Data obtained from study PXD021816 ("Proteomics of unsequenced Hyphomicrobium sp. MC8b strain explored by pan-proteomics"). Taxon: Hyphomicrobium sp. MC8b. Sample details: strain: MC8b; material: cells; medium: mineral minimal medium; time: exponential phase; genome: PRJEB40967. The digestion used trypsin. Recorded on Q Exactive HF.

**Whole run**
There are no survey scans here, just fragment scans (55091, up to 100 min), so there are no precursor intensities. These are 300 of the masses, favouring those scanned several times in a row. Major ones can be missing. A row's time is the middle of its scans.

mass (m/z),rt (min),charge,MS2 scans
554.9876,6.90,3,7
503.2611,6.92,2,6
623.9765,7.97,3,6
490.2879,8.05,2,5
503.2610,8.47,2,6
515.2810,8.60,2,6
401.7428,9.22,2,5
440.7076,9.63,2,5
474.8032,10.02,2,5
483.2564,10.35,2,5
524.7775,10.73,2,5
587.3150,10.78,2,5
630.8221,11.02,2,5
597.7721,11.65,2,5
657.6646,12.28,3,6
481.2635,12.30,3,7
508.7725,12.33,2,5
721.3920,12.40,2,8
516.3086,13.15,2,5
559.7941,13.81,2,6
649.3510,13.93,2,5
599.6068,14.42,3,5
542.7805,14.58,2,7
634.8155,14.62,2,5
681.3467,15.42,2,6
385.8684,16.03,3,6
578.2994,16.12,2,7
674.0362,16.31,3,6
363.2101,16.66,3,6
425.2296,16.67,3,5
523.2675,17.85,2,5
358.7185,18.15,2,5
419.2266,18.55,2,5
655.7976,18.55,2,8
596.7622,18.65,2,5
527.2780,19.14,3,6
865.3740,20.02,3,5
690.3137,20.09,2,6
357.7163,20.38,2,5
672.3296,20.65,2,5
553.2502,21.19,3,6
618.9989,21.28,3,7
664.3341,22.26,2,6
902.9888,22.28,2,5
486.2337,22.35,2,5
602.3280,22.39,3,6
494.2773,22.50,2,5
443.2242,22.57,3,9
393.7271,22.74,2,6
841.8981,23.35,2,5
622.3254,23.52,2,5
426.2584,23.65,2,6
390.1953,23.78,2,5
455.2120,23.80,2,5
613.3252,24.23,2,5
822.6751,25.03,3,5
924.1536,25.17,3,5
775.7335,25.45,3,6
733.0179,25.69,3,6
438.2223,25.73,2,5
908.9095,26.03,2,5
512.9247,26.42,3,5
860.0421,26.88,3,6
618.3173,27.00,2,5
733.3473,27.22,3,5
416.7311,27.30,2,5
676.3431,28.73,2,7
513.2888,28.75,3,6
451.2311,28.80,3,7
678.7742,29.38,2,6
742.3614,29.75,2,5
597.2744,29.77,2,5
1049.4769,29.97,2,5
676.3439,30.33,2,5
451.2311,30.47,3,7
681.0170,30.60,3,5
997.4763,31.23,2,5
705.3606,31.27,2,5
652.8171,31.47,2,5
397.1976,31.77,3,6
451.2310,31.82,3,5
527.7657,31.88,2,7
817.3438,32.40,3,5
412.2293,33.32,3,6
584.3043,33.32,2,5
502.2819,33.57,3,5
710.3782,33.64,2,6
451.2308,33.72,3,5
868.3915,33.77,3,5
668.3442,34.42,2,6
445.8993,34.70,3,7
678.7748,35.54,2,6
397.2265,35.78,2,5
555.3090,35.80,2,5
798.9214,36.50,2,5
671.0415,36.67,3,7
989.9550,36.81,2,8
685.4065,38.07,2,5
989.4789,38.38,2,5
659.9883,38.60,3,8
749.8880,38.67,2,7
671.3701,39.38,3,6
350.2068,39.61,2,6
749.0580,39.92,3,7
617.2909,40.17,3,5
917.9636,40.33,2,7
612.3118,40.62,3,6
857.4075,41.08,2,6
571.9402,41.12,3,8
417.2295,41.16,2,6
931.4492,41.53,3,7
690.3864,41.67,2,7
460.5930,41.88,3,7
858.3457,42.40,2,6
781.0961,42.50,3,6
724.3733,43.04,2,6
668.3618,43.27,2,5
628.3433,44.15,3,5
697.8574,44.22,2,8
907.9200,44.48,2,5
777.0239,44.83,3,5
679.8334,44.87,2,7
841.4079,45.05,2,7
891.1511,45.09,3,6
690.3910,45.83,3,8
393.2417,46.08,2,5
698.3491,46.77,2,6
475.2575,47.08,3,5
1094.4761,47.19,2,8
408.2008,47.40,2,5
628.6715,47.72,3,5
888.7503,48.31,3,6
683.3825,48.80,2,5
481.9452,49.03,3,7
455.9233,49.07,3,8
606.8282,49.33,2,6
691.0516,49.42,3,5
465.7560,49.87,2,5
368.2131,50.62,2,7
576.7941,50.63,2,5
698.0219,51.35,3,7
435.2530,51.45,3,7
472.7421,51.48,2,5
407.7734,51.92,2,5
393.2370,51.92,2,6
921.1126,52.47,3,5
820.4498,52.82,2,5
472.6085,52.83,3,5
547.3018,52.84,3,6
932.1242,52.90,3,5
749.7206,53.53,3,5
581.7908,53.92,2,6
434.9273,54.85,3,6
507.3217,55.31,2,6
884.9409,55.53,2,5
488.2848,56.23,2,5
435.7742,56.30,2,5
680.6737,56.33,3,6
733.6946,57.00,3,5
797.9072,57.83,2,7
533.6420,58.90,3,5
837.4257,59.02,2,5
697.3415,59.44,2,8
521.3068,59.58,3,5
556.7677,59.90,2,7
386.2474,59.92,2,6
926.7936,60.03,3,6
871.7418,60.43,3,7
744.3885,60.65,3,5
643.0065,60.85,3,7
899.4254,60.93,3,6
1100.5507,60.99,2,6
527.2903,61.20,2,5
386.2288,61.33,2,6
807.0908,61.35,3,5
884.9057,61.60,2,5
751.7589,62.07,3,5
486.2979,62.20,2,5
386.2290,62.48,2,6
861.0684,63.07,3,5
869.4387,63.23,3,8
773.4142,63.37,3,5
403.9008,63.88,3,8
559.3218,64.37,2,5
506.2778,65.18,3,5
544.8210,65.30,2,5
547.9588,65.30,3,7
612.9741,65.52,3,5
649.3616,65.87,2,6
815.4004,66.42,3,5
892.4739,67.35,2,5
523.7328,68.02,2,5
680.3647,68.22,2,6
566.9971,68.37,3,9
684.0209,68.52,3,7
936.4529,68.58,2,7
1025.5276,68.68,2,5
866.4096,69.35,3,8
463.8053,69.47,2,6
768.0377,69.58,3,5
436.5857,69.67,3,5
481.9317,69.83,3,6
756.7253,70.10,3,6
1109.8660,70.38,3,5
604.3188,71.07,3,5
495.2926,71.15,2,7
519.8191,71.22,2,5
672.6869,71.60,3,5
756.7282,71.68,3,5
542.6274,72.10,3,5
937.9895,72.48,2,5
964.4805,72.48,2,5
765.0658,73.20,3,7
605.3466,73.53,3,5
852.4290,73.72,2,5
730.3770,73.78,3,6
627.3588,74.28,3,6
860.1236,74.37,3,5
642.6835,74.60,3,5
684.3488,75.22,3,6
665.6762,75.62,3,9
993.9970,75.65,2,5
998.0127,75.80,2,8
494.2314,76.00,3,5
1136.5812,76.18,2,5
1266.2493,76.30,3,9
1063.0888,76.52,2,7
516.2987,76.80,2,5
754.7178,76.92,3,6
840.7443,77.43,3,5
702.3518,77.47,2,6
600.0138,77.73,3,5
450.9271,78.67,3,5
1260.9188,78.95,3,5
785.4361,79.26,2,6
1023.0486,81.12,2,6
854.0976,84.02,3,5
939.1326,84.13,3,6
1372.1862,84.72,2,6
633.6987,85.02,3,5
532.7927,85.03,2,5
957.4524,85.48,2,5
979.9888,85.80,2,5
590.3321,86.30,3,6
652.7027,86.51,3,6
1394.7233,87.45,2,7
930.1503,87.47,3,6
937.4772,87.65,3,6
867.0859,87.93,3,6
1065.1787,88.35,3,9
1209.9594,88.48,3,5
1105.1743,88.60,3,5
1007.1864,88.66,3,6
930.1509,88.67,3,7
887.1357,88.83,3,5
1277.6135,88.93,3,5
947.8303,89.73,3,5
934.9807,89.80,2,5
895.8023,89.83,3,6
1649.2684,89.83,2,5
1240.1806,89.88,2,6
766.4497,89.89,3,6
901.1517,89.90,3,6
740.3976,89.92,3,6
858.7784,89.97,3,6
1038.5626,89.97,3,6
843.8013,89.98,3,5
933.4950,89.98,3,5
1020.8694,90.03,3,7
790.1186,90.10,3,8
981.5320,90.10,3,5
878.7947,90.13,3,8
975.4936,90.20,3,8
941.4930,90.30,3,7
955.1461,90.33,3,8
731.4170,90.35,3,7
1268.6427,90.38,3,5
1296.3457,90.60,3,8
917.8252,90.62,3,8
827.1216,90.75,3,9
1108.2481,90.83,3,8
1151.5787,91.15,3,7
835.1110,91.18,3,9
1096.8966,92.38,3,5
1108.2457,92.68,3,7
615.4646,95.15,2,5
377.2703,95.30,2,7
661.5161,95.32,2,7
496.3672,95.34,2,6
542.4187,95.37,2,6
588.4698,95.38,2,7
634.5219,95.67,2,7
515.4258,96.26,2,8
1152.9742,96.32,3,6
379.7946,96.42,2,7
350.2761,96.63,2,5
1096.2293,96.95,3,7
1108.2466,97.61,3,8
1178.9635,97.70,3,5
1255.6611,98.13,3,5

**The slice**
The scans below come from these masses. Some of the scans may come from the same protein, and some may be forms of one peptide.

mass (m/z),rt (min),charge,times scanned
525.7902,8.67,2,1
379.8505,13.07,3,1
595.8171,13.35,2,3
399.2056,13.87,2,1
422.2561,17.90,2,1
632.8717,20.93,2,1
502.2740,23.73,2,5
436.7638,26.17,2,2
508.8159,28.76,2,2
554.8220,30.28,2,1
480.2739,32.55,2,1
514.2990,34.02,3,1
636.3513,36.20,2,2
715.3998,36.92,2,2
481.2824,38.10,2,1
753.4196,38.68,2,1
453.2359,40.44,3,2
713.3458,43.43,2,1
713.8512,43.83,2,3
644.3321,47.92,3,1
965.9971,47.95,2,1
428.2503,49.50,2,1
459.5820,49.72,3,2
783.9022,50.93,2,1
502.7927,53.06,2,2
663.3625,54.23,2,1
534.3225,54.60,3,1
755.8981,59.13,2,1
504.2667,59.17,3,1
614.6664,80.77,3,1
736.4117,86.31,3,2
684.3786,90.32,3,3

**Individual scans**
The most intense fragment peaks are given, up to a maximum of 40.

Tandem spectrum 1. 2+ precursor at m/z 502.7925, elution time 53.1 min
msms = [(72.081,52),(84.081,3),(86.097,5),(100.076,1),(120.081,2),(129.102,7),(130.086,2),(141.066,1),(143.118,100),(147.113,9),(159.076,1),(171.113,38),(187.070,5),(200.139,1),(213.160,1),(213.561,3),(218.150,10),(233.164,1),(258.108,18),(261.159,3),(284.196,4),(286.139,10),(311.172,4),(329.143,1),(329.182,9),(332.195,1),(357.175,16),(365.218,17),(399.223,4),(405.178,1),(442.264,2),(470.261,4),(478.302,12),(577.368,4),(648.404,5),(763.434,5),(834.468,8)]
Leading candidate: unknown

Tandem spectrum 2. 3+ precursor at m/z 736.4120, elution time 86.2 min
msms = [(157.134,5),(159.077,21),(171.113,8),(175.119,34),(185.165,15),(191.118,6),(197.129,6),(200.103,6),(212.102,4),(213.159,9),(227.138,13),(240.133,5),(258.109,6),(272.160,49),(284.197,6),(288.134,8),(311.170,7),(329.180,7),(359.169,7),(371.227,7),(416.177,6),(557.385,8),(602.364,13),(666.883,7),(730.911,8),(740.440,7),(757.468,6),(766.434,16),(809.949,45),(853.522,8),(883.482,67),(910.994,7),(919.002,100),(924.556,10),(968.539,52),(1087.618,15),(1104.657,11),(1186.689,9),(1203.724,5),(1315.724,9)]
Leading candidate: SAIIAFSAQDVYALAELIRR 90%
Protein: a variant or close relative of ATP-dependent RNA helicase SUPV3L1/SUV3 (SAMN04488557_3139, A0A1I7NS09, Hyphomicrobium facile)
Fragment matches: 159.077 is b2, 175.119 is y1, 272.160 is b3, 557.385 is y4, 602.364 is y10++, 740.440 is y6-NH3, 757.468 is y6, 853.522 is y7-NH3, 924.556 is y8-NH3, 968.539 is y17++, 1087.618 is y9-NH3, 1104.657 is y9, 1186.689 is y10-NH3, 1203.724 is y10

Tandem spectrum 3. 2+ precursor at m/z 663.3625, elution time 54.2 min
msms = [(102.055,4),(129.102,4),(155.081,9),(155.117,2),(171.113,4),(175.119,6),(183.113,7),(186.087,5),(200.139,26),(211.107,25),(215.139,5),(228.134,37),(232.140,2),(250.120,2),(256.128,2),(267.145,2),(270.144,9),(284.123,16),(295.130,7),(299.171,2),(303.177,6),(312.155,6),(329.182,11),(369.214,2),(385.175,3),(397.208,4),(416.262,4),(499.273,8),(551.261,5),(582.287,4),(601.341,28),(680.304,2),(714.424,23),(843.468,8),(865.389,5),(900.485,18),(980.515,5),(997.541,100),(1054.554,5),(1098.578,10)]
Leading candidate: NLTPGEIGQIAGR 99%
Protein: a variant or close relative of ATP-dependent RNA helicase SUPV3L1/SUV3 (SAMN04488557_3139, A0A1I7NS09, Hyphomicrobium facile)
Fragment matches: 102.055 is Imm-E, 155.081 is int. PG, 171.113 is int. IG, 175.119 is y1, 186.087 is int. GQ, 200.139 is a2, 211.107 is b2-NH3, 215.139 is int. LT, 228.134 is b2, 232.140 is y2, 256.128 is int. TPG, 284.123 is int. PGE, 299.171 is int. IGQ, 303.177 is y3, 312.155 is b3-NH3, 329.182 is b3, 369.214 is int. LTPG, 397.208 is int. PGEI, 416.262 is y4, 499.273 is y10++, 582.287 is int. PGEIGQ, 601.341 is y6, 714.424 is y7, 843.468 is y8, 900.485 is y9, 980.515 is y10-NH3, 997.541 is y10, 1098.578 is y11

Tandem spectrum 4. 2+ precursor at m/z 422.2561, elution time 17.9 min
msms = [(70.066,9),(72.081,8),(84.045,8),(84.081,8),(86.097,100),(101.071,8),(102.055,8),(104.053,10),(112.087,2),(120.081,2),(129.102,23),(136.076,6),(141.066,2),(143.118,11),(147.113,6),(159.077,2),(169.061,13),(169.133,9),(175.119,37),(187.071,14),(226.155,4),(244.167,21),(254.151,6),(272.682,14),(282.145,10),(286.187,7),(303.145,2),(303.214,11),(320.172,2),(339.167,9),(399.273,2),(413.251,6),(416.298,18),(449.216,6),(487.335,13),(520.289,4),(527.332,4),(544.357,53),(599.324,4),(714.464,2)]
Leading candidate: EGLGALKR 99%
Protein: ATP-dependent RNA helicase SUPV3L1/SUV3 (SAMN04488557_3139, A0A1I7NS09, Hyphomicrobium facile)
Fragment matches: 84.045 is Imm-E-H2O, 84.081 is Imm-K-NH3, 86.097 is Imm-L/I, 102.055 is a1, 112.087 is Imm-R-NH3, 159.077 is a2, 169.061 is b2-H2O, 175.119 is y1, 187.071 is b2, 272.682 is y5++, 282.145 is b3-H2O, 286.187 is y2-NH3, 303.214 is y2, 339.167 is b4-H2O, 399.273 is y3-NH3, 413.251 is p-H2O++, 416.298 is y3, 487.335 is y4, 527.332 is y5-NH3, 544.357 is y5, 714.464 is y7

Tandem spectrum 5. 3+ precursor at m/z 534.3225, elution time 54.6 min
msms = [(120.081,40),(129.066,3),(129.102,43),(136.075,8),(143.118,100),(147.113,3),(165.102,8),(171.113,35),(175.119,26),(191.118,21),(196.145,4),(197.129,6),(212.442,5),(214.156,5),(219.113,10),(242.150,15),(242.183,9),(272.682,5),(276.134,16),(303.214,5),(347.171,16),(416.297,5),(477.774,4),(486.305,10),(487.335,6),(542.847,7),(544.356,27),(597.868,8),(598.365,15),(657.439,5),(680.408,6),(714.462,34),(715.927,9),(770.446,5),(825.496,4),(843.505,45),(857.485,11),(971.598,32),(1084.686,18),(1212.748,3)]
Against scan 4, the neutral mass is about 757.45 Da heavier. The peaks in common include scan 4's y1, y2, y3, y4, y5, y5++ and y7.
Leading candidate: GIAFQLKEGLGALKR 99%
Protein: ATP-dependent RNA helicase SUPV3L1/SUV3 (SAMN04488557_3139, A0A1I7NS09, Hyphomicrobium facile)
Fragment matches: 120.081 is Imm-F, 129.066 is int. GA, 143.118 is a2, 171.113 is b2, 175.119 is y1, 191.118 is int. AF-CO, 214.156 is a3, 219.113 is int. AF, 242.150 is b3, 272.682 is y5++, 276.134 is int. FQ, 303.214 is y2, 347.171 is int. AFQ, 416.297 is y3, 486.305 is y9++, 487.335 is y4, 542.847 is y10++, 544.356 is y5, 597.868 is y11-H2O++, 598.365 is y11-NH3++, 657.439 is y6, 680.408 is y12++, 714.462 is y7, 715.927 is y13++, 825.496 is y8-H2O, 843.505 is y8, 971.598 is y9, 1084.686 is y10, 1212.748 is y11

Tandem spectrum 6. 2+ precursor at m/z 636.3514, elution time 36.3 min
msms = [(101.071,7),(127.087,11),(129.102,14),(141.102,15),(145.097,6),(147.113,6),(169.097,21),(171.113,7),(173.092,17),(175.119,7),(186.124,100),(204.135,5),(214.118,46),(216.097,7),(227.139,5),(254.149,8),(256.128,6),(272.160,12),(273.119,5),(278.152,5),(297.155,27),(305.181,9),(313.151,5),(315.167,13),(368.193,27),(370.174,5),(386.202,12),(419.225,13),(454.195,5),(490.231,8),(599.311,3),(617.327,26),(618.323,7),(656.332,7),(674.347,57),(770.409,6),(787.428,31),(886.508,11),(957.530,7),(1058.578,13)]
Leading candidate: NVTAVLGPTNTGK 99%
Protein: ATP-dependent RNA helicase SUPV3L1/SUV3 (SAMN04488557_3139, A0A1I7NS09, Hyphomicrobium facile)
Fragment matches: 129.102 is y1-H2O, 145.097 is int. TA-CO, 147.113 is y1, 171.113 is int. AV, 173.092 is int. TA, 186.124 is a2, 204.135 is y2, 214.118 is b2, 216.097 is int. TN, 254.149 is int. VTA-H2O, 256.128 is int. GPT, 272.160 is int. VTA, 273.119 is int. NTG, 297.155 is b3-H2O, 305.181 is y3, 313.151 is int. PTN, 315.167 is b3, 368.193 is b4-H2O, 370.174 is int. GPTN, 386.202 is b4, 419.225 is y4, 599.311 is y6-H2O, 617.327 is y6, 656.332 is y7-H2O, 674.347 is y7, 770.409 is y8-NH3, 787.428 is y8, 886.508 is y9, 957.530 is y10, 1058.578 is y11

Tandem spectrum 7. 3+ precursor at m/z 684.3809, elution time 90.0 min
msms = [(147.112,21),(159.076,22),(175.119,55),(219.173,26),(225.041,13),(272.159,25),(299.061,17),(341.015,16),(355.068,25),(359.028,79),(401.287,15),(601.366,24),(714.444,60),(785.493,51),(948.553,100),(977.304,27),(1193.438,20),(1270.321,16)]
Compared with scan 2, this peptide measures about 156.09 Da lighter. Recurring here: scan 2's b2, b3 and y1. Moved by the same mass: scan 2's y4 to 401.287 (y3 here), y6 to 601.366 (y5 here), y9 to 948.553 (y8 here).
Leading candidate: SAIIAFSAQDVYALAELIR 90%
Protein: a variant or close relative of ATP-dependent RNA helicase SUPV3L1/SUV3 (SAMN04488557_3139, A0A1I7NS09, Hyphomicrobium facile)
Fragment matches: 159.076 is b2, 175.119 is y1, 272.159 is b3, 401.287 is y3, 601.366 is y5, 714.444 is y6, 785.493 is y7, 948.553 is y8

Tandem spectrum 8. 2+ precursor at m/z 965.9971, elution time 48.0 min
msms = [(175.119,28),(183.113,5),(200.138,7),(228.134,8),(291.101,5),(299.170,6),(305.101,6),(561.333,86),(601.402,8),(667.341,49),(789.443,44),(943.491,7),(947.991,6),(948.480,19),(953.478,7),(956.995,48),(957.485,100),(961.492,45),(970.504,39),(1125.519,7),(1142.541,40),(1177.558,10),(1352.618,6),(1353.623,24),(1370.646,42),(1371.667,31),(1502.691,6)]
Leading candidate: QVALADRTDGDIDTLATR 90%
Protein: a variant or close relative of ATP-dependent RNA helicase SUPV3L1/SUV3 (SAMN04488557_3139, A0A1I7NS09, Hyphomicrobium facile)
Fragment matches: 175.119 is y1, 200.138 is a2, 228.134 is b2, 299.170 is b3, 561.333 is y5, 667.341 is y12++, 789.443 is y7, 943.491 is y9-H2O, 956.995 is p-H2O++, 957.485 is p-NH3++, 961.492 is y9, 1125.519 is b11-NH3, 1142.541 is b11, 1177.558 is y11, 1353.623 is b13-NH3, 1370.646 is b13, 1502.691 is y14-NH3

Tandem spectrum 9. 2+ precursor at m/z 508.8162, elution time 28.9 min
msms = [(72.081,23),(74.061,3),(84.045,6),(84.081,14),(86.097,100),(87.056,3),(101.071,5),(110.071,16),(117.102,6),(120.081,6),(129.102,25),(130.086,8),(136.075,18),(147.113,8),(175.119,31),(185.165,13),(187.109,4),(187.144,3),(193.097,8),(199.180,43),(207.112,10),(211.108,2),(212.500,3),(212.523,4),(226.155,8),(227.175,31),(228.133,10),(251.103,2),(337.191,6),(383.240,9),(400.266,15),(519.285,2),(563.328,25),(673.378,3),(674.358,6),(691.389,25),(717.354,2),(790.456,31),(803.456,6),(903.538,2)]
Leading candidate: LLVQYPKR 99%
Protein: Protein translocase subunit SecY (secY, N0B3U4, Hyphomicrobium denitrificans)
Fragment matches: 72.081 is Imm-V, 84.045 is Imm-Q-NH3, 84.081 is Imm-K-NH3, 86.097 is Imm-L/I, 101.071 is Imm-Q, 136.075 is Imm-Y, 175.119 is y1, 199.180 is a2, 226.155 is int. PK, 227.175 is b2, 228.133 is int. VQ, 383.240 is y3-NH3, 400.266 is y3, 563.328 is y4, 674.358 is y5-NH3, 691.389 is y5, 790.456 is y6, 903.538 is y7

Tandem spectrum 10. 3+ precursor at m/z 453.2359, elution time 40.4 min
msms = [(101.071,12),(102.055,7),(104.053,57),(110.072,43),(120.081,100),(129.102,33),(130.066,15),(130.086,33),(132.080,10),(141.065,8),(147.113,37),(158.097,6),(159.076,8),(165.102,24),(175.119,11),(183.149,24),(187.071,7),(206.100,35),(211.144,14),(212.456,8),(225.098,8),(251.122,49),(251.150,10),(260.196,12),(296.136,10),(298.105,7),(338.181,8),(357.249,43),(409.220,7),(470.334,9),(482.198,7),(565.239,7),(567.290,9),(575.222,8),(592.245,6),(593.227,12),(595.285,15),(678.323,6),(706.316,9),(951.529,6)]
Leading candidate: MFQGEASHLPLK 99%
Protein: Protein translocase subunit SecY (secY, N0B3U4, Hyphomicrobium denitrificans)
Fragment matches: 101.071 is Imm-Q, 102.055 is Imm-E, 104.053 is Imm-M, 110.072 is Imm-H, 120.081 is Imm-F, 129.102 is y1-H2O, 130.086 is y1-NH3, 141.065 is int. AS-H2O, 147.113 is y1, 159.076 is int. AS, 183.149 is int. LP-CO, 187.071 is int. GE, 211.144 is int. LP, 225.098 is int. SH, 251.122 is a2, 251.150 is int. HL, 260.196 is y2, 296.136 is int. ASH, 338.181 is int. SHL, 357.249 is y3, 409.220 is int. ASHL, 470.334 is y4, 575.222 is b5-H2O, 951.529 is y9

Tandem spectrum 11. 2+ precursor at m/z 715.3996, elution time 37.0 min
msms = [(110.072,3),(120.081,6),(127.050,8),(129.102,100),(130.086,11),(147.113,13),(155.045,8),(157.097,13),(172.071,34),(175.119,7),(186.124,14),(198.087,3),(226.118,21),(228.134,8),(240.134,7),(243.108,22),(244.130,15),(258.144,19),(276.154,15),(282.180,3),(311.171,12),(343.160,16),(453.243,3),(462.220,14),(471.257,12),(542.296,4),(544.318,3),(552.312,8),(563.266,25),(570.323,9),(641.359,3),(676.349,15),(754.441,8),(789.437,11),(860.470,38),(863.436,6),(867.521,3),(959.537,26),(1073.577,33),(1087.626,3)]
Leading candidate: VGADKVALITGEEK 99%
Protein: ATP-dependent RNA helicase SUPV3L1/SUV3 (SAMN04488557_3139, A0A1I7NS09, Hyphomicrobium facile)
Fragment matches: 129.102 is a2, 130.086 is y1-NH3, 147.113 is y1, 157.097 is b2, 228.134 is b3, 244.130 is int. DK, 258.144 is y2-H2O, 276.154 is y2, 343.160 is b4, 453.243 is b5-H2O, 462.220 is y4, 471.257 is b5, 544.318 is y10++, 552.312 is b6-H2O, 563.266 is y5, 570.323 is b6, 641.359 is b7, 676.349 is y6, 754.441 is b8, 789.437 is y7, 860.470 is y8, 867.521 is b9, 959.537 is y9, 1087.626 is y10

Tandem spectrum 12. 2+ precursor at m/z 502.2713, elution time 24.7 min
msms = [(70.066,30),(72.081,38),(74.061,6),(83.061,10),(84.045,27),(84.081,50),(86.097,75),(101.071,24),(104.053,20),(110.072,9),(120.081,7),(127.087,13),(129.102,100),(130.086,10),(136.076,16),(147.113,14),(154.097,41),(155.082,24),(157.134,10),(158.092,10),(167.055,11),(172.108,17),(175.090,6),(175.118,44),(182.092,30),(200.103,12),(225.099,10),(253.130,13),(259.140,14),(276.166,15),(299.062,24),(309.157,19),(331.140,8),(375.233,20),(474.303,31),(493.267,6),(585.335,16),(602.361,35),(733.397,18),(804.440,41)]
Leading candidate: QAAMQVVTR 99%
Protein: ATP-dependent RNA helicase SUPV3L1/SUV3 (SAMN04488557_3139, A0A1I7NS09, Hyphomicrobium facile)
Fragment matches: 72.081 is Imm-V, 74.061 is Imm-T, 84.045 is Imm-Q-NH3, 101.071 is a1, 104.053 is Imm-M, 158.092 is y1-NH3, 172.108 is a2, 175.118 is y1, 182.092 is b2-H2O, 200.103 is b2, 253.130 is b3-H2O, 259.140 is y2-NH3, 276.166 is y2, 375.233 is y3, 474.303 is y4, 493.267 is p-H2O++, 585.335 is y5-NH3, 602.361 is y5, 733.397 is y6, 804.440 is y7

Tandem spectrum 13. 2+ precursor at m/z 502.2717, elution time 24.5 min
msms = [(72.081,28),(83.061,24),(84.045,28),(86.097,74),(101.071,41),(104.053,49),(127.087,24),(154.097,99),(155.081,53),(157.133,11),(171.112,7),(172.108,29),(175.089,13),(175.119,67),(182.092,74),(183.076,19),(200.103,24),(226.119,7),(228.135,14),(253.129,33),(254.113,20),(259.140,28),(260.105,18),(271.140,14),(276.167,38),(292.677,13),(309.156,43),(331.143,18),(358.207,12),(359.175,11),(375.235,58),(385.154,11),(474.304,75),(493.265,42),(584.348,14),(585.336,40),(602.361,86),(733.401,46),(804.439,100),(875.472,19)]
Same precursor as scan 12 and at about the same time. Shared peaks include that scan's b2, y1, y2, y3, y4, y5, y6 and y7.
Leading candidate: QAAMQVVTR 99%
Protein: ATP-dependent RNA helicase SUPV3L1/SUV3 (SAMN04488557_3139, A0A1I7NS09, Hyphomicrobium facile)
Fragment matches: 72.081 is Imm-V, 84.045 is Imm-Q-NH3, 101.071 is a1, 104.053 is Imm-M, 172.108 is a2, 175.119 is y1, 182.092 is b2-H2O, 183.076 is b2-NH3, 200.103 is b2, 228.135 is int. QV, 253.129 is b3-H2O, 254.113 is b3-NH3, 259.140 is y2-NH3, 260.105 is int. MQ, 271.140 is b3, 276.167 is y2, 292.677 is y5-H2O++, 331.143 is int. AMQ, 358.207 is y3-NH3, 359.175 is int. MQV, 375.235 is y3, 385.154 is b4-NH3, 474.304 is y4, 493.265 is p-H2O++, 584.348 is y5-H2O, 585.336 is y5-NH3, 602.361 is y5, 733.401 is y6, 804.439 is y7, 875.472 is y8

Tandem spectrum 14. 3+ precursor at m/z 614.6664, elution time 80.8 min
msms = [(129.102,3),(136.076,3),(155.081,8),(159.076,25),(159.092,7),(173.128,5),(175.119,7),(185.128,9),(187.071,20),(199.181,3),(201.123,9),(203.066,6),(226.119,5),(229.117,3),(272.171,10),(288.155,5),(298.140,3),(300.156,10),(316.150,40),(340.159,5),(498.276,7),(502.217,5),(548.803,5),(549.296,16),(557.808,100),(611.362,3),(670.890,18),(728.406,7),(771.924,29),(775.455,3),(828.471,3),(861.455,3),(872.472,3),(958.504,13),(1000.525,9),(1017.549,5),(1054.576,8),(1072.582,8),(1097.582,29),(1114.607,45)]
Leading candidate: DAISDLIPGANFISRPR 99%
Protein: a variant or close relative of ATP-dependent RNA helicase SUPV3L1/SUV3 (SAMN04488557_3139, A0A1I7NS09, Hyphomicrobium facile)
Fragment matches: 155.081 is int. PG, 159.076 is a2, 173.128 is int. IS-CO, 175.119 is y1, 185.128 is int. AI, 187.071 is b2, 201.123 is int. IS, 203.066 is int. SD, 226.119 is int. PGA, 229.117 is int. DL, 272.171 is y2, 298.140 is int. ISD-H2O, 300.156 is b3, 316.150 is int. ISD, 340.159 is int. PGAN, 498.276 is y4-NH3, 502.217 is b5, 548.803 is y10-H2O++, 549.296 is y10-NH3++, 557.808 is y10++, 611.362 is y5-NH3, 670.890 is y12++, 728.406 is y13++, 771.924 is y14++, 775.455 is y6, 828.471 is y15++, 872.472 is y7-NH3, 1000.525 is y9-NH3, 1017.549 is y9, 1097.582 is y10-NH3, 1114.607 is y10

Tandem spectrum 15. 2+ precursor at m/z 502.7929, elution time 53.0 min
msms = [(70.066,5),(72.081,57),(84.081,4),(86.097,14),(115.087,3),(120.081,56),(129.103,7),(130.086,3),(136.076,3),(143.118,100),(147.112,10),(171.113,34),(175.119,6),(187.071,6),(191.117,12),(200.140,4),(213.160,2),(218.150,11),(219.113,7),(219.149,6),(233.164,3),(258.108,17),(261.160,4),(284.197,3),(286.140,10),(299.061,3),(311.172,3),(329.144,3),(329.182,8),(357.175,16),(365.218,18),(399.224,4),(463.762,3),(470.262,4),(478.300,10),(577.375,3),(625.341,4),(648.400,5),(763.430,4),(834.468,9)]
Leading candidate: none found

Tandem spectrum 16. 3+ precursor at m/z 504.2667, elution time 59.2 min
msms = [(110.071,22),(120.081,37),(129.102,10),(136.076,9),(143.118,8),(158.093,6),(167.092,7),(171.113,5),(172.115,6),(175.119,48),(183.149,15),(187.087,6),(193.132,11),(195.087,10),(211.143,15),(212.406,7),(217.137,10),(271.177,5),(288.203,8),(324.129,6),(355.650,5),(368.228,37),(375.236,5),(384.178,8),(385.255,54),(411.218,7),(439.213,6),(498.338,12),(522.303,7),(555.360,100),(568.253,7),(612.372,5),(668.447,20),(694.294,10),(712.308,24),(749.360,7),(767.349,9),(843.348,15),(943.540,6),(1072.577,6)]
Leading candidate: MLGHESGMIGLPLR 99%
Protein: ATP-dependent RNA helicase SUPV3L1/SUV3 (SAMN04488557_3139, A0A1I7NS09, Hyphomicrobium facile)
Fragment matches: 110.071 is Imm-H, 143.118 is int. LG-CO, 158.093 is y1-NH3, 167.092 is int. GH-CO, 171.113 is int. LG, 175.119 is y1, 183.149 is int. LP-CO, 193.132 is y3++, 195.087 is int. GH, 211.143 is int. LP, 217.137 is a2, 271.177 is y2-NH3, 288.203 is y2, 324.129 is int. GHE, 368.228 is y3-NH3, 385.255 is y3, 411.218 is a4, 439.213 is b4, 498.338 is y4, 555.360 is y5, 568.253 is b5, 668.447 is y6, 694.294 is b7-H2O, 712.308 is b7, 843.348 is b8, 943.540 is y9, 1072.577 is y10

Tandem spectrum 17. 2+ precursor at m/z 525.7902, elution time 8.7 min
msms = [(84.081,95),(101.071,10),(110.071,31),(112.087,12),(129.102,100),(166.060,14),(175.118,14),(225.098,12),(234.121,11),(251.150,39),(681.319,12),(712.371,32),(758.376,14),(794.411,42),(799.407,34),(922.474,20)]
Leading candidate: KQINQYTR 95%
Protein: Protein translocase subunit SecY (secY, N0B3U4, Hyphomicrobium denitrificans)
Fragment matches: 84.081 is Imm-K-NH3, 101.071 is Imm-Q, 112.087 is Imm-R-NH3, 175.118 is y1, 681.319 is y5, 758.376 is b6-NH3, 794.411 is y6, 922.474 is y7

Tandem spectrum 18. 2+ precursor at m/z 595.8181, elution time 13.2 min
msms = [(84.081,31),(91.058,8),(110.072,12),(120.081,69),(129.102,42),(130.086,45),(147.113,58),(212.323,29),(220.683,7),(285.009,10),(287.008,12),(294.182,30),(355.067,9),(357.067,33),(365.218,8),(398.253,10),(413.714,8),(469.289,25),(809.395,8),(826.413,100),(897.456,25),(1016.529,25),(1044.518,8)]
Leading candidate: RVAAGQND(+14.02)AFK 20% or R(+14.02)VAAGQNDAFK 15% or anything else 65%
Protein: a variant or close relative of ATP-dependent RNA helicase SUPV3L1/SUV3 (SAMN04488557_3139, A0A1I7NS09, Hyphomicrobium facile), if the peptide is right
Fragment matches for the leading candidate: 84.081 is Imm-K-NH3, 120.081 is Imm-F, 129.102 is y1-H2O, 130.086 is y1-NH3, 147.113 is y1, 294.182 is y2, 365.218 is y3, 398.253 is b4, 413.714 is b8++, 809.395 is b8-NH3, 826.413 is b8, 897.456 is b9, 1016.529 is y10-H2O, 1044.518 is b10

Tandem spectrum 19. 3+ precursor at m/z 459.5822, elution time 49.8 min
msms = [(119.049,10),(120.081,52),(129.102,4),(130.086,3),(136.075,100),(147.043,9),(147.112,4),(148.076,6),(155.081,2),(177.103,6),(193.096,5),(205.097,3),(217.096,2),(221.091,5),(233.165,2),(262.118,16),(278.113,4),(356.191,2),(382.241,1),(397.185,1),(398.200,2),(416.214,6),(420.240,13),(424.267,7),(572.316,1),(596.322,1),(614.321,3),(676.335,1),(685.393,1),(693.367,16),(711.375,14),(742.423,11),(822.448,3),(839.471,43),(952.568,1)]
Leading candidate: YGGFLPGIRPGDK 99%
Protein: Protein translocase subunit SecY (secY, N0B3U4, Hyphomicrobium denitrificans)
Fragment matches: 120.081 is Imm-F, 129.102 is y1-H2O, 130.086 is y1-NH3, 136.075 is Imm-Y, 147.112 is y1, 155.081 is int. PG, 177.103 is int. GF-CO, 193.096 is a2, 205.097 is int. GF, 221.091 is b2, 262.118 is int. GGF, 278.113 is b3, 398.200 is y4-H2O, 416.214 is y4, 420.240 is y8++, 424.267 is int. PGIR, 572.316 is y5, 685.393 is y6, 742.423 is y7, 822.448 is y8-NH3, 839.471 is y8, 952.568 is y9

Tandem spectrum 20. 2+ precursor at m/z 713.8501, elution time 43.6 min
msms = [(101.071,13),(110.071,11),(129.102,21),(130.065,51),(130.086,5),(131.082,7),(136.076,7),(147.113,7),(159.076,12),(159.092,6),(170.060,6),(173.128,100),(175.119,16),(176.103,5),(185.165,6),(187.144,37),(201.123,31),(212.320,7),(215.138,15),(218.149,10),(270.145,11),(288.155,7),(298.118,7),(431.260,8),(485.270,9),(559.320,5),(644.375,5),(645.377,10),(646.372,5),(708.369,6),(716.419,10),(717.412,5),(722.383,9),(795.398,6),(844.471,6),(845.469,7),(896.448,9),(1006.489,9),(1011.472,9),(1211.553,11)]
Leading candidate: TLAEDTSGDFLEK at M+1 90%
Protein: Molybdenum cofactor biosynthesis protein B (SAMN04488557_2851, A0A1I7NQB9, Hyphomicrobium facile)
Fragment matches: 129.102 is y1-H2O, 130.086 is y1-NH3, 147.113 is y1, 187.144 is a2, 215.138 is b2, 708.369 is y6, 795.398 is y7, 896.448 is y8, 1011.472 is y9, 1211.553 is y11

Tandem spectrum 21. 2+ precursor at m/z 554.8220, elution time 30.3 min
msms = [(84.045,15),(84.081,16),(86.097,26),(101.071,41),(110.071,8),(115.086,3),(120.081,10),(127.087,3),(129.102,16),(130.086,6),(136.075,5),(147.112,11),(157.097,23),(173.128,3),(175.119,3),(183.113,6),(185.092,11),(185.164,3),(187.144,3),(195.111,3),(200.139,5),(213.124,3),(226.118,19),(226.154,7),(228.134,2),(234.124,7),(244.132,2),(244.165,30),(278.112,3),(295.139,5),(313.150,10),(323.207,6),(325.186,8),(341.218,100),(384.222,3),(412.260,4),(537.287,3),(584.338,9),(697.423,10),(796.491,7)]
Leading candidate: SPQVITAAPPK 99%
Protein: ATP-dependent RNA helicase SUPV3L1/SUV3 (SAMN04488557_3139, A0A1I7NS09, Hyphomicrobium facile)
Fragment matches: 84.045 is Imm-Q-NH3, 84.081 is Imm-K-NH3, 86.097 is Imm-L/I, 101.071 is Imm-Q, 129.102 is y1-H2O, 130.086 is y1-NH3, 147.112 is y1, 157.097 is a2, 185.092 is b2, 195.111 is int. PP, 200.139 is int. QV-CO, 226.118 is int. PQ, 226.154 is y2-H2O, 228.134 is int. QV, 244.165 is y2, 295.139 is b3-H2O, 313.150 is b3, 323.207 is y3-H2O, 325.186 is int. PQV, 341.218 is y3, 584.338 is y6, 697.423 is y7, 796.491 is y8

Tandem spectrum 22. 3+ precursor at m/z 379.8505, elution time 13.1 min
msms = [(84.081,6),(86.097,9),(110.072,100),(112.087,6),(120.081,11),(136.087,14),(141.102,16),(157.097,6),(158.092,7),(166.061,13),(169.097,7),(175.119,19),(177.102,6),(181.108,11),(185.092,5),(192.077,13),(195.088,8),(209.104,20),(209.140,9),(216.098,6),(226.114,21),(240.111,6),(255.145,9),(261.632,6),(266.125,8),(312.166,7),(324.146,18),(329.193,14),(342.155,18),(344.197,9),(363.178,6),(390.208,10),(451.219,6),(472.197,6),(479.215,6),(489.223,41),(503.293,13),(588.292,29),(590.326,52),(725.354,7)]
Leading candidate: AHGFHVC(+57.02)GPR 99%
Protein: a variant or close relative of ATP-dependent RNA helicase SUPV3L1/SUV3 (SAMN04488557_3139, A0A1I7NS09, Hyphomicrobium facile)
Fragment matches: 110.072 is Imm-H, 112.087 is Imm-R-NH3, 120.081 is Imm-F, 158.092 is y1-NH3, 175.119 is y1, 181.108 is a2, 195.088 is int. HG, 209.104 is b2, 255.145 is y2-NH3, 266.125 is b3, 312.166 is y3-NH3, 329.193 is y3, 342.155 is int. HGF, 363.178 is y6++, 472.197 is y4-NH3, 479.215 is int. HGFH, 489.223 is y4, 588.292 is y5, 725.354 is y6

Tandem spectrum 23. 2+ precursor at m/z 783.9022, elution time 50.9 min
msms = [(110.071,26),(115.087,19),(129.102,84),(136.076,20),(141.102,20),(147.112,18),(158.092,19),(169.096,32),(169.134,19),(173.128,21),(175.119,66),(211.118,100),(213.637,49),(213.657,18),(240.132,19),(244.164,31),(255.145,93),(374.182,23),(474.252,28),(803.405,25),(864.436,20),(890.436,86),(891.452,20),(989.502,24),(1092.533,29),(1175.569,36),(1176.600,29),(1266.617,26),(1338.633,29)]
Leading candidate: ARYWVSTVEAMPR at M+1 99%
Protein: ATP-dependent RNA helicase SUPV3L1/SUV3 (SAMN04488557_3139, A0A1I7NS09, Hyphomicrobium facile)
Fragment matches: 136.076 is Imm-Y, 158.092 is y1-NH3, 175.119 is y1, 211.118 is b2-NH3, 255.145 is y2-NH3, 374.182 is b3-NH3, 474.252 is y4, 803.405 is y7, 864.436 is b7, 890.436 is y8, 989.502 is y9, 1092.533 is b9, 1175.569 is y10, 1338.633 is y11

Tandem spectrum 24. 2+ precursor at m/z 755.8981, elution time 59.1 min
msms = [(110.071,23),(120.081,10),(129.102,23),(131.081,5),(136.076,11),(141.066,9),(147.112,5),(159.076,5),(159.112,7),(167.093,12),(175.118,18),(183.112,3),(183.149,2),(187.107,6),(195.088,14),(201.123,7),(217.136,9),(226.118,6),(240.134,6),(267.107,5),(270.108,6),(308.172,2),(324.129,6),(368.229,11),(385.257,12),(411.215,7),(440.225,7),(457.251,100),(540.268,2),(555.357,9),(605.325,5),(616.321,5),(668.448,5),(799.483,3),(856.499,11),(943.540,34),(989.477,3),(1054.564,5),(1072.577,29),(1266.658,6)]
Same neutral mass as scan 16, in a different charge state and at about the same time. Recurring here: scan 16's y1, y3, y5, y6, y9 and y10.
Leading candidate: MLGHESGMIGLPLR 99%
Protein: ATP-dependent RNA helicase SUPV3L1/SUV3 (SAMN04488557_3139, A0A1I7NS09, Hyphomicrobium facile)
Fragment matches: 110.071 is Imm-H, 175.118 is y1, 217.136 is a2, 308.172 is int. LGH, 324.129 is int. GHE, 368.229 is y3-NH3, 385.257 is y3, 555.357 is y5, 605.325 is y11++, 668.448 is y6, 799.483 is y7, 856.499 is y8, 943.540 is y9, 1054.564 is y10-H2O, 1072.577 is y10, 1266.658 is y12

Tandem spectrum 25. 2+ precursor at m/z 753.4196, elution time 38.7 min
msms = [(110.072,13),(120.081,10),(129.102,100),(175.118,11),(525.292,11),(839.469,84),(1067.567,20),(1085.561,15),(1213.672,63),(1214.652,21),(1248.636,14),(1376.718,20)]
Leading candidate: KYGGFLPGIRPGDK at M+1 60% or anything else 40%
Protein: Protein translocase subunit SecY (secY, N0B3U4, Hyphomicrobium denitrificans), if the peptide is right
Fragment matches: 120.081 is Imm-F, 129.102 is y1-H2O, 839.469 is y8, 1213.672 is y12, 1376.718 is y13

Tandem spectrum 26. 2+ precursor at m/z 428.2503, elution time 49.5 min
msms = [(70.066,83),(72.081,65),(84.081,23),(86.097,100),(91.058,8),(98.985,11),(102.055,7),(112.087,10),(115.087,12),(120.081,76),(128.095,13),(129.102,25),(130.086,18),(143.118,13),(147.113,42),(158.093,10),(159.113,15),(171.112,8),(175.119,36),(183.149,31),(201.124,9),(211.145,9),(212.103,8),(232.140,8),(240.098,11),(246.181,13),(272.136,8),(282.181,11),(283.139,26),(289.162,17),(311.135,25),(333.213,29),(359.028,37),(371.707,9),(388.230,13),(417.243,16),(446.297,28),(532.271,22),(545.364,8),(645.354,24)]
Leading candidate: (-17.03)-QGAAVISVK 99%
Protein: YtkA-like (SAMN04488557_2455, A0A1I7NJQ7, Hyphomicrobium facile)
Fragment matches: 72.081 is Imm-V, 84.081 is Imm-K-NH3, 86.097 is Imm-L/I, 129.102 is y1-H2O, 130.086 is y1-NH3, 147.113 is y1, 212.103 is a3, 240.098 is b3, 246.181 is y2, 283.139 is a4, 311.135 is b4, 333.213 is y3, 446.297 is y4, 545.364 is y5

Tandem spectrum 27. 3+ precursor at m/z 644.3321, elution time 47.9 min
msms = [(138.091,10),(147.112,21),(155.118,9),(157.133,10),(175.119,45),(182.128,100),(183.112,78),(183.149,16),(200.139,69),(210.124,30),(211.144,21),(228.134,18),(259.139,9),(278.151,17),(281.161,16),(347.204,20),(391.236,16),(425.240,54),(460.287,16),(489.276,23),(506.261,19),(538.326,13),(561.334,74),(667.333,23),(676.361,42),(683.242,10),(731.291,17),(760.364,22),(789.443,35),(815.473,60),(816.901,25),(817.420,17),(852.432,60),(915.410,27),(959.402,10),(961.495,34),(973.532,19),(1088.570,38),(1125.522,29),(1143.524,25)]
Same neutral mass as scan 8, at another charge and at about the same time. Recurring here: that scan's b2, y1, y5, y7, y9 and y12++.
Leading candidate: QVALADRTDGDIDTLATR 99%
Protein: a variant or close relative of ATP-dependent RNA helicase SUPV3L1/SUV3 (SAMN04488557_3139, A0A1I7NS09, Hyphomicrobium facile)
Fragment matches: 175.119 is y1, 200.139 is a2, 210.124 is b2-H2O, 228.134 is b2, 259.139 is y2-NH3, 281.161 is b3-H2O, 347.204 is y3, 460.287 is y4, 561.334 is y5, 667.333 is y12++, 676.361 is y6, 760.364 is y14++, 789.443 is y7, 816.901 is y15++, 852.432 is y16++, 961.495 is y9, 1125.522 is b11-NH3
Likely interfering peptide: AKDGTPLVDIMK/2 at m/z 644.35, with 147.112 is y1, 278.151 is y2, 391.236 is y3, 506.261 is y4, 815.473 is y7, 973.532 is y9, 1088.570 is y10

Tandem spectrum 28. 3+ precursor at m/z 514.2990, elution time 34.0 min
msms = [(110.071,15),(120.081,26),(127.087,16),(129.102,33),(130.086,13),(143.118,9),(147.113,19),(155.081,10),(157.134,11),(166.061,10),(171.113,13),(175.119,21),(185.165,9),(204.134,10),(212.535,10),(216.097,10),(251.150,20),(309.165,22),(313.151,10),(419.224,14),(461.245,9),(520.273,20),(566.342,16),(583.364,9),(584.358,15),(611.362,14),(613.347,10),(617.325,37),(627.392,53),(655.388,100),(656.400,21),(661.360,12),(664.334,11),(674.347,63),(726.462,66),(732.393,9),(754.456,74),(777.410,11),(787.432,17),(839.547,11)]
Against scan 6, the neutral mass is about 269.19 Da heavier. Recurring here: scan 6's y1, y2, y4, y6, y7 and y8. Shifted by that mass: scan 6's b3 to 584.358 (b5 here), b4 to 655.388 (b6 here).
Leading candidate: IRNVTAVLGPTNTGK 99%
Protein: ATP-dependent RNA helicase SUPV3L1/SUV3 (SAMN04488557_3139, A0A1I7NS09, Hyphomicrobium facile)
Fragment matches: 127.087 is b2-NH3++, 129.102 is y1-H2O, 130.086 is y1-NH3, 143.118 is int. AV-CO, 147.113 is y1, 155.081 is int. GP, 171.113 is int. AV, 204.134 is y2, 216.097 is int. TN, 309.165 is y6++, 313.151 is int. PTN, 419.224 is y4, 520.273 is y5, 566.342 is b5-H2O, 584.358 is b5, 617.325 is y6, 627.392 is a6, 655.388 is b6, 674.347 is y7, 726.462 is a7, 754.456 is b7, 787.432 is y8

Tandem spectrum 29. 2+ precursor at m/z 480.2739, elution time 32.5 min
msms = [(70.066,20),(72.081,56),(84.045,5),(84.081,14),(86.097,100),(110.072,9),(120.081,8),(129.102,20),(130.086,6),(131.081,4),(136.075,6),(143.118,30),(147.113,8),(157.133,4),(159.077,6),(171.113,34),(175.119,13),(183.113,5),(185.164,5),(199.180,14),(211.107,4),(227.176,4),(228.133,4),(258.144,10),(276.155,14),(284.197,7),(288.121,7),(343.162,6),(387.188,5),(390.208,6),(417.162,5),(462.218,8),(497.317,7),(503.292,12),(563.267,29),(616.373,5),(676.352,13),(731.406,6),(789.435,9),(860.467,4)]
Against scan 11, the neutral mass is about 470.25 Da lighter. The peaks in common include scan 11's y1, y2, y4, y5, y6, y7 and y8. Shifted by that mass: that scan's b7 to 171.113 (b2 here), b8 to 284.197 (b3 here).
Leading candidate: VALITGEEK 99%
Protein: ATP-dependent RNA helicase SUPV3L1/SUV3 (SAMN04488557_3139, A0A1I7NS09, Hyphomicrobium facile)
Fragment matches: 72.081 is Imm-V, 84.045 is Imm-E-H2O, 84.081 is Imm-K-NH3, 86.097 is Imm-L/I, 129.102 is y1-H2O, 130.086 is y1-NH3, 131.081 is int. TG-CO, 143.118 is a2, 147.113 is y1, 159.077 is int. TG, 171.113 is b2, 199.180 is int. LI-CO, 227.176 is int. LI, 258.144 is y2-H2O, 276.155 is y2, 284.197 is b3, 288.121 is int. TGE, 387.188 is y3-H2O, 417.162 is int. TGEE, 462.218 is y4, 563.267 is y5, 676.352 is y6, 789.435 is y7, 860.467 is y8

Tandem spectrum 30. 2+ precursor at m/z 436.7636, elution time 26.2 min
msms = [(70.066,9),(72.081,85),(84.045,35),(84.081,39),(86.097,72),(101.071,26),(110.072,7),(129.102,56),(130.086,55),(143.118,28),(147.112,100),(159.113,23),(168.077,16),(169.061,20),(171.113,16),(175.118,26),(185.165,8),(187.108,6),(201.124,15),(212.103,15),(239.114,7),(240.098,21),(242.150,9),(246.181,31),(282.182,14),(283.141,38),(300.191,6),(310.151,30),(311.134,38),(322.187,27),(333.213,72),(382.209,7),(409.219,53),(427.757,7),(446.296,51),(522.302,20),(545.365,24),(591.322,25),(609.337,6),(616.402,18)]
Relative to scan 26, the neutral mass is about 17.03 Da heavier. Recurring here: scan 26's y1, y2, y3, y4 and y5.
Leading candidate: QGAAVISVK 99%
Protein: YtkA-like (SAMN04488557_2455, A0A1I7NJQ7, Hyphomicrobium facile)
Fragment matches: 72.081 is Imm-V, 84.045 is Imm-Q-NH3, 84.081 is Imm-K-NH3, 86.097 is Imm-L/I, 101.071 is a1, 129.102 is y1-H2O, 130.086 is y1-NH3, 143.118 is int. AV-CO, 147.112 is y1, 159.113 is int. SV-CO, 168.077 is b2-H2O, 169.061 is b2-NH3, 171.113 is int. AV, 187.108 is int. SV, 201.124 is int. IS, 239.114 is b3-H2O, 240.098 is b3-NH3, 242.150 is int. AAV, 246.181 is y2, 300.191 is y6-NH3++, 310.151 is b4-H2O, 311.134 is b4-NH3, 333.213 is y3, 409.219 is b5-H2O, 427.757 is p-H2O++, 446.296 is y4, 522.302 is b6-H2O, 545.365 is y5, 609.337 is b7-H2O, 616.402 is y6

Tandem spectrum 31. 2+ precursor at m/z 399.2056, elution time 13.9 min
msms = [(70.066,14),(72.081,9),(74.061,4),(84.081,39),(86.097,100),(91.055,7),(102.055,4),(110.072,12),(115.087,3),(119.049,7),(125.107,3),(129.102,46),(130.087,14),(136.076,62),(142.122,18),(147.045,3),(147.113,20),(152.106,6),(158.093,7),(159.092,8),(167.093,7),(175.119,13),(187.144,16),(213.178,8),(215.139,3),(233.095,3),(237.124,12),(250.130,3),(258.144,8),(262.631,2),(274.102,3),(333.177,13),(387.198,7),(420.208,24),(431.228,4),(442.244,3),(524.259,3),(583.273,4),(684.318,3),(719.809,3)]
Leading candidate: LTYSGEK 99%
Protein: ATP-dependent RNA helicase SUPV3L1/SUV3 (SAMN04488557_3139, A0A1I7NS09, Hyphomicrobium facile)
Fragment matches: 74.061 is Imm-T, 84.081 is Imm-K-NH3, 86.097 is Imm-L/I, 102.055 is Imm-E, 129.102 is y1-H2O, 130.087 is y1-NH3, 136.076 is Imm-Y, 147.113 is y1, 187.144 is a2, 215.139 is b2, 258.144 is y2-H2O, 274.102 is int. SGE, 333.177 is y3, 420.208 is y4, 583.273 is y5, 684.318 is y6

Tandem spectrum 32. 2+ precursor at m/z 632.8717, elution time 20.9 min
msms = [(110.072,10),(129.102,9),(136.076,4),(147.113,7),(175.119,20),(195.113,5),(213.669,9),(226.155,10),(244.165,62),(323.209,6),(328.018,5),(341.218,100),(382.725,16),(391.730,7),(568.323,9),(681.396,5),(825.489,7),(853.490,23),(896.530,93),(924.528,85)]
Compared with scan 21, the neutral mass is about 156.10 Da heavier. Shared peaks include scan 21's y1, y2 and y3.
Leading candidate: RSPQVITAAPPK 99%
Protein: ATP-dependent RNA helicase SUPV3L1/SUV3 (SAMN04488557_3139, A0A1I7NS09, Hyphomicrobium facile)
Fragment matches: 129.102 is y1-H2O, 147.113 is y1, 195.113 is int. PP, 226.155 is y2-H2O, 244.165 is y2, 323.209 is y3-H2O, 341.218 is y3, 382.725 is b7-H2O++, 391.730 is b7++, 568.323 is b5, 853.490 is b8, 896.530 is a9, 924.528 is b9

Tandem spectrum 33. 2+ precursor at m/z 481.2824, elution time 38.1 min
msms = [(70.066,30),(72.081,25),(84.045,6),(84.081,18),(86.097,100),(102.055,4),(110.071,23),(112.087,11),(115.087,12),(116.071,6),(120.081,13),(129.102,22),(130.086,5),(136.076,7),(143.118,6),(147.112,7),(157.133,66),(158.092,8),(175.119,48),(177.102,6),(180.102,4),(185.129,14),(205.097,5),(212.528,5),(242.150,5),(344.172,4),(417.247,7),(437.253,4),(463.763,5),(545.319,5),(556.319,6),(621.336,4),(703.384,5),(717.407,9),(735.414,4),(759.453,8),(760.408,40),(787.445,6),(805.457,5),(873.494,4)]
Leading candidate: ALGFRLER 90%
Protein: ATP-dependent RNA helicase SUPV3L1/SUV3 (SAMN04488557_3139, A0A1I7NS09, Hyphomicrobium facile)
Fragment matches: 84.045 is Imm-E-H2O, 86.097 is Imm-L/I, 102.055 is Imm-E, 112.087 is Imm-R-NH3, 120.081 is Imm-F, 157.133 is a2, 158.092 is y1-NH3, 175.119 is y1, 177.102 is int. GF-CO, 185.129 is b2, 205.097 is int. GF, 242.150 is b3, 417.247 is y3, 437.253 is y7-NH3++, 545.319 is b5, 556.319 is y4-NH3, 703.384 is y5-NH3, 759.453 is a7, 760.408 is y6-NH3, 787.445 is b7, 873.494 is y7-NH3

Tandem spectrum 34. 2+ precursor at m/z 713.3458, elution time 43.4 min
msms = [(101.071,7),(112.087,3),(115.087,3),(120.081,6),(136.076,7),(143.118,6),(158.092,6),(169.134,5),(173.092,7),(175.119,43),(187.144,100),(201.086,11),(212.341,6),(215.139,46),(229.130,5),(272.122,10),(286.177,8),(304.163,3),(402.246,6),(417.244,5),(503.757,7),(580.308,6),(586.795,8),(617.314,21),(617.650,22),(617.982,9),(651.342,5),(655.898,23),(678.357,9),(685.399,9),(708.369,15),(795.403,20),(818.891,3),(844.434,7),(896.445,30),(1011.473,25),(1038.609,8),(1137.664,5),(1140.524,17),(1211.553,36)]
Leading candidate: TLAEDTSGDFLEK 90%
Protein: Molybdenum cofactor biosynthesis protein B (SAMN04488557_2851, A0A1I7NQB9, Hyphomicrobium facile)
Fragment matches: 120.081 is Imm-F, 187.144 is a2, 215.139 is b2, 286.177 is b3, 651.342 is y5, 708.369 is y6, 795.403 is y7, 896.445 is y8, 1011.473 is y9, 1140.524 is y10, 1211.553 is y11

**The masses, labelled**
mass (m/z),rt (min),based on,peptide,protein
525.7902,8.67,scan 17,KQINQYTR,secY
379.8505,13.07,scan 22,AHGFHVC(+57.02)GPR,a variant or close relative of ATP-dependent RNA helicase SUPV3L1/SUV3 (A0A1I7NS09)
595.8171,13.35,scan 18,RVAAGQND(+14.02)AFK (only a guess),"a variant or close relative of ATP-dependent RNA helicase SUPV3L1/SUV3 (A0A1I7NS09), if the peptide is right"
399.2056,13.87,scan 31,LTYSGEK,ATP-dependent RNA helicase SUPV3L1/SUV3 (A0A1I7NS09)
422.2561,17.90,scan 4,EGLGALKR,ATP-dependent RNA helicase SUPV3L1/SUV3 (A0A1I7NS09)
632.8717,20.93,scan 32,RSPQVITAAPPK,ATP-dependent RNA helicase SUPV3L1/SUV3 (A0A1I7NS09)
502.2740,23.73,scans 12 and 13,QAAMQVVTR,ATP-dependent RNA helicase SUPV3L1/SUV3 (A0A1I7NS09)
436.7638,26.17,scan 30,QGAAVISVK,YtkA-like (A0A1I7NJQ7)
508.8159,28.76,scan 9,LLVQYPKR,secY
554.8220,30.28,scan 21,SPQVITAAPPK,ATP-dependent RNA helicase SUPV3L1/SUV3 (A0A1I7NS09)
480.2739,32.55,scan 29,VALITGEEK,ATP-dependent RNA helicase SUPV3L1/SUV3 (A0A1I7NS09)
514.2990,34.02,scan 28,IRNVTAVLGPTNTGK,ATP-dependent RNA helicase SUPV3L1/SUV3 (A0A1I7NS09)
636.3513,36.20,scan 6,NVTAVLGPTNTGK,ATP-dependent RNA helicase SUPV3L1/SUV3 (A0A1I7NS09)
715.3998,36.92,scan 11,VGADKVALITGEEK,ATP-dependent RNA helicase SUPV3L1/SUV3 (A0A1I7NS09)
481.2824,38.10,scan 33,ALGFRLER,ATP-dependent RNA helicase SUPV3L1/SUV3 (A0A1I7NS09)
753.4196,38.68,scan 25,KYGGFLPGIRPGDK at M+1 (uncertain),"secY, if the peptide is right"
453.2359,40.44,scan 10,MFQGEASHLPLK,secY
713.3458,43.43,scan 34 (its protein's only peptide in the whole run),TLAEDTSGDFLEK,Molybdenum cofactor biosynthesis protein B (A0A1I7NQB9) (rests on one peptide)
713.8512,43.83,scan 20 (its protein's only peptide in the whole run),TLAEDTSGDFLEK at M+1,Molybdenum cofactor biosynthesis protein B (A0A1I7NQB9) (rests on one peptide)
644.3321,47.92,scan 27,QVALADRTDGDIDTLATR,a variant or close relative of ATP-dependent RNA helicase SUPV3L1/SUV3 (A0A1I7NS09)
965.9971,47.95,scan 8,QVALADRTDGDIDTLATR,a variant or close relative of ATP-dependent RNA helicase SUPV3L1/SUV3 (A0A1I7NS09)
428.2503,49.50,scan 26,(-17.03)-QGAAVISVK,YtkA-like (A0A1I7NJQ7)
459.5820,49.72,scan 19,YGGFLPGIRPGDK,secY
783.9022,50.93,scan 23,ARYWVSTVEAMPR at M+1,ATP-dependent RNA helicase SUPV3L1/SUV3 (A0A1I7NS09)
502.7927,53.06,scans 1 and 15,not assigned,-
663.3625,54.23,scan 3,NLTPGEIGQIAGR,a variant or close relative of ATP-dependent RNA helicase SUPV3L1/SUV3 (A0A1I7NS09)
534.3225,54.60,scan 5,GIAFQLKEGLGALKR,ATP-dependent RNA helicase SUPV3L1/SUV3 (A0A1I7NS09)
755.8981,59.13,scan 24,MLGHESGMIGLPLR,ATP-dependent RNA helicase SUPV3L1/SUV3 (A0A1I7NS09)
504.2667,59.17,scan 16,MLGHESGMIGLPLR,ATP-dependent RNA helicase SUPV3L1/SUV3 (A0A1I7NS09)
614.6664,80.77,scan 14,DAISDLIPGANFISRPR,a variant or close relative of ATP-dependent RNA helicase SUPV3L1/SUV3 (A0A1I7NS09)
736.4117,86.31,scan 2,SAIIAFSAQDVYALAELIRR,a variant or close relative of ATP-dependent RNA helicase SUPV3L1/SUV3 (A0A1I7NS09)
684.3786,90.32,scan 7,SAIIAFSAQDVYALAELIR,a variant or close relative of ATP-dependent RNA helicase SUPV3L1/SUV3 (A0A1I7NS09)

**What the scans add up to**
- Scans 2, 3, 4, 5, 6, 7, 8, 11, 12, 13, 14, 16, 21, 22, 23, 24, 27, 28, 29, 31, 32 and 33: 19 peptides of ATP-dependent RNA helicase SUPV3L1/SUV3 (SAMN04488557_3139, A0A1I7NS09, Hyphomicrobium facile) or of its close relatives. Scan 18 may belong here too.
- Scans 9, 10, 17 and 19: 4 peptides of Protein translocase subunit SecY (secY, N0B3U4, Hyphomicrobium denitrificans). These scans cover residues 118-125, 249-256, 262-273 and 353-365 of its 447 residues. Scan 25 may belong here too.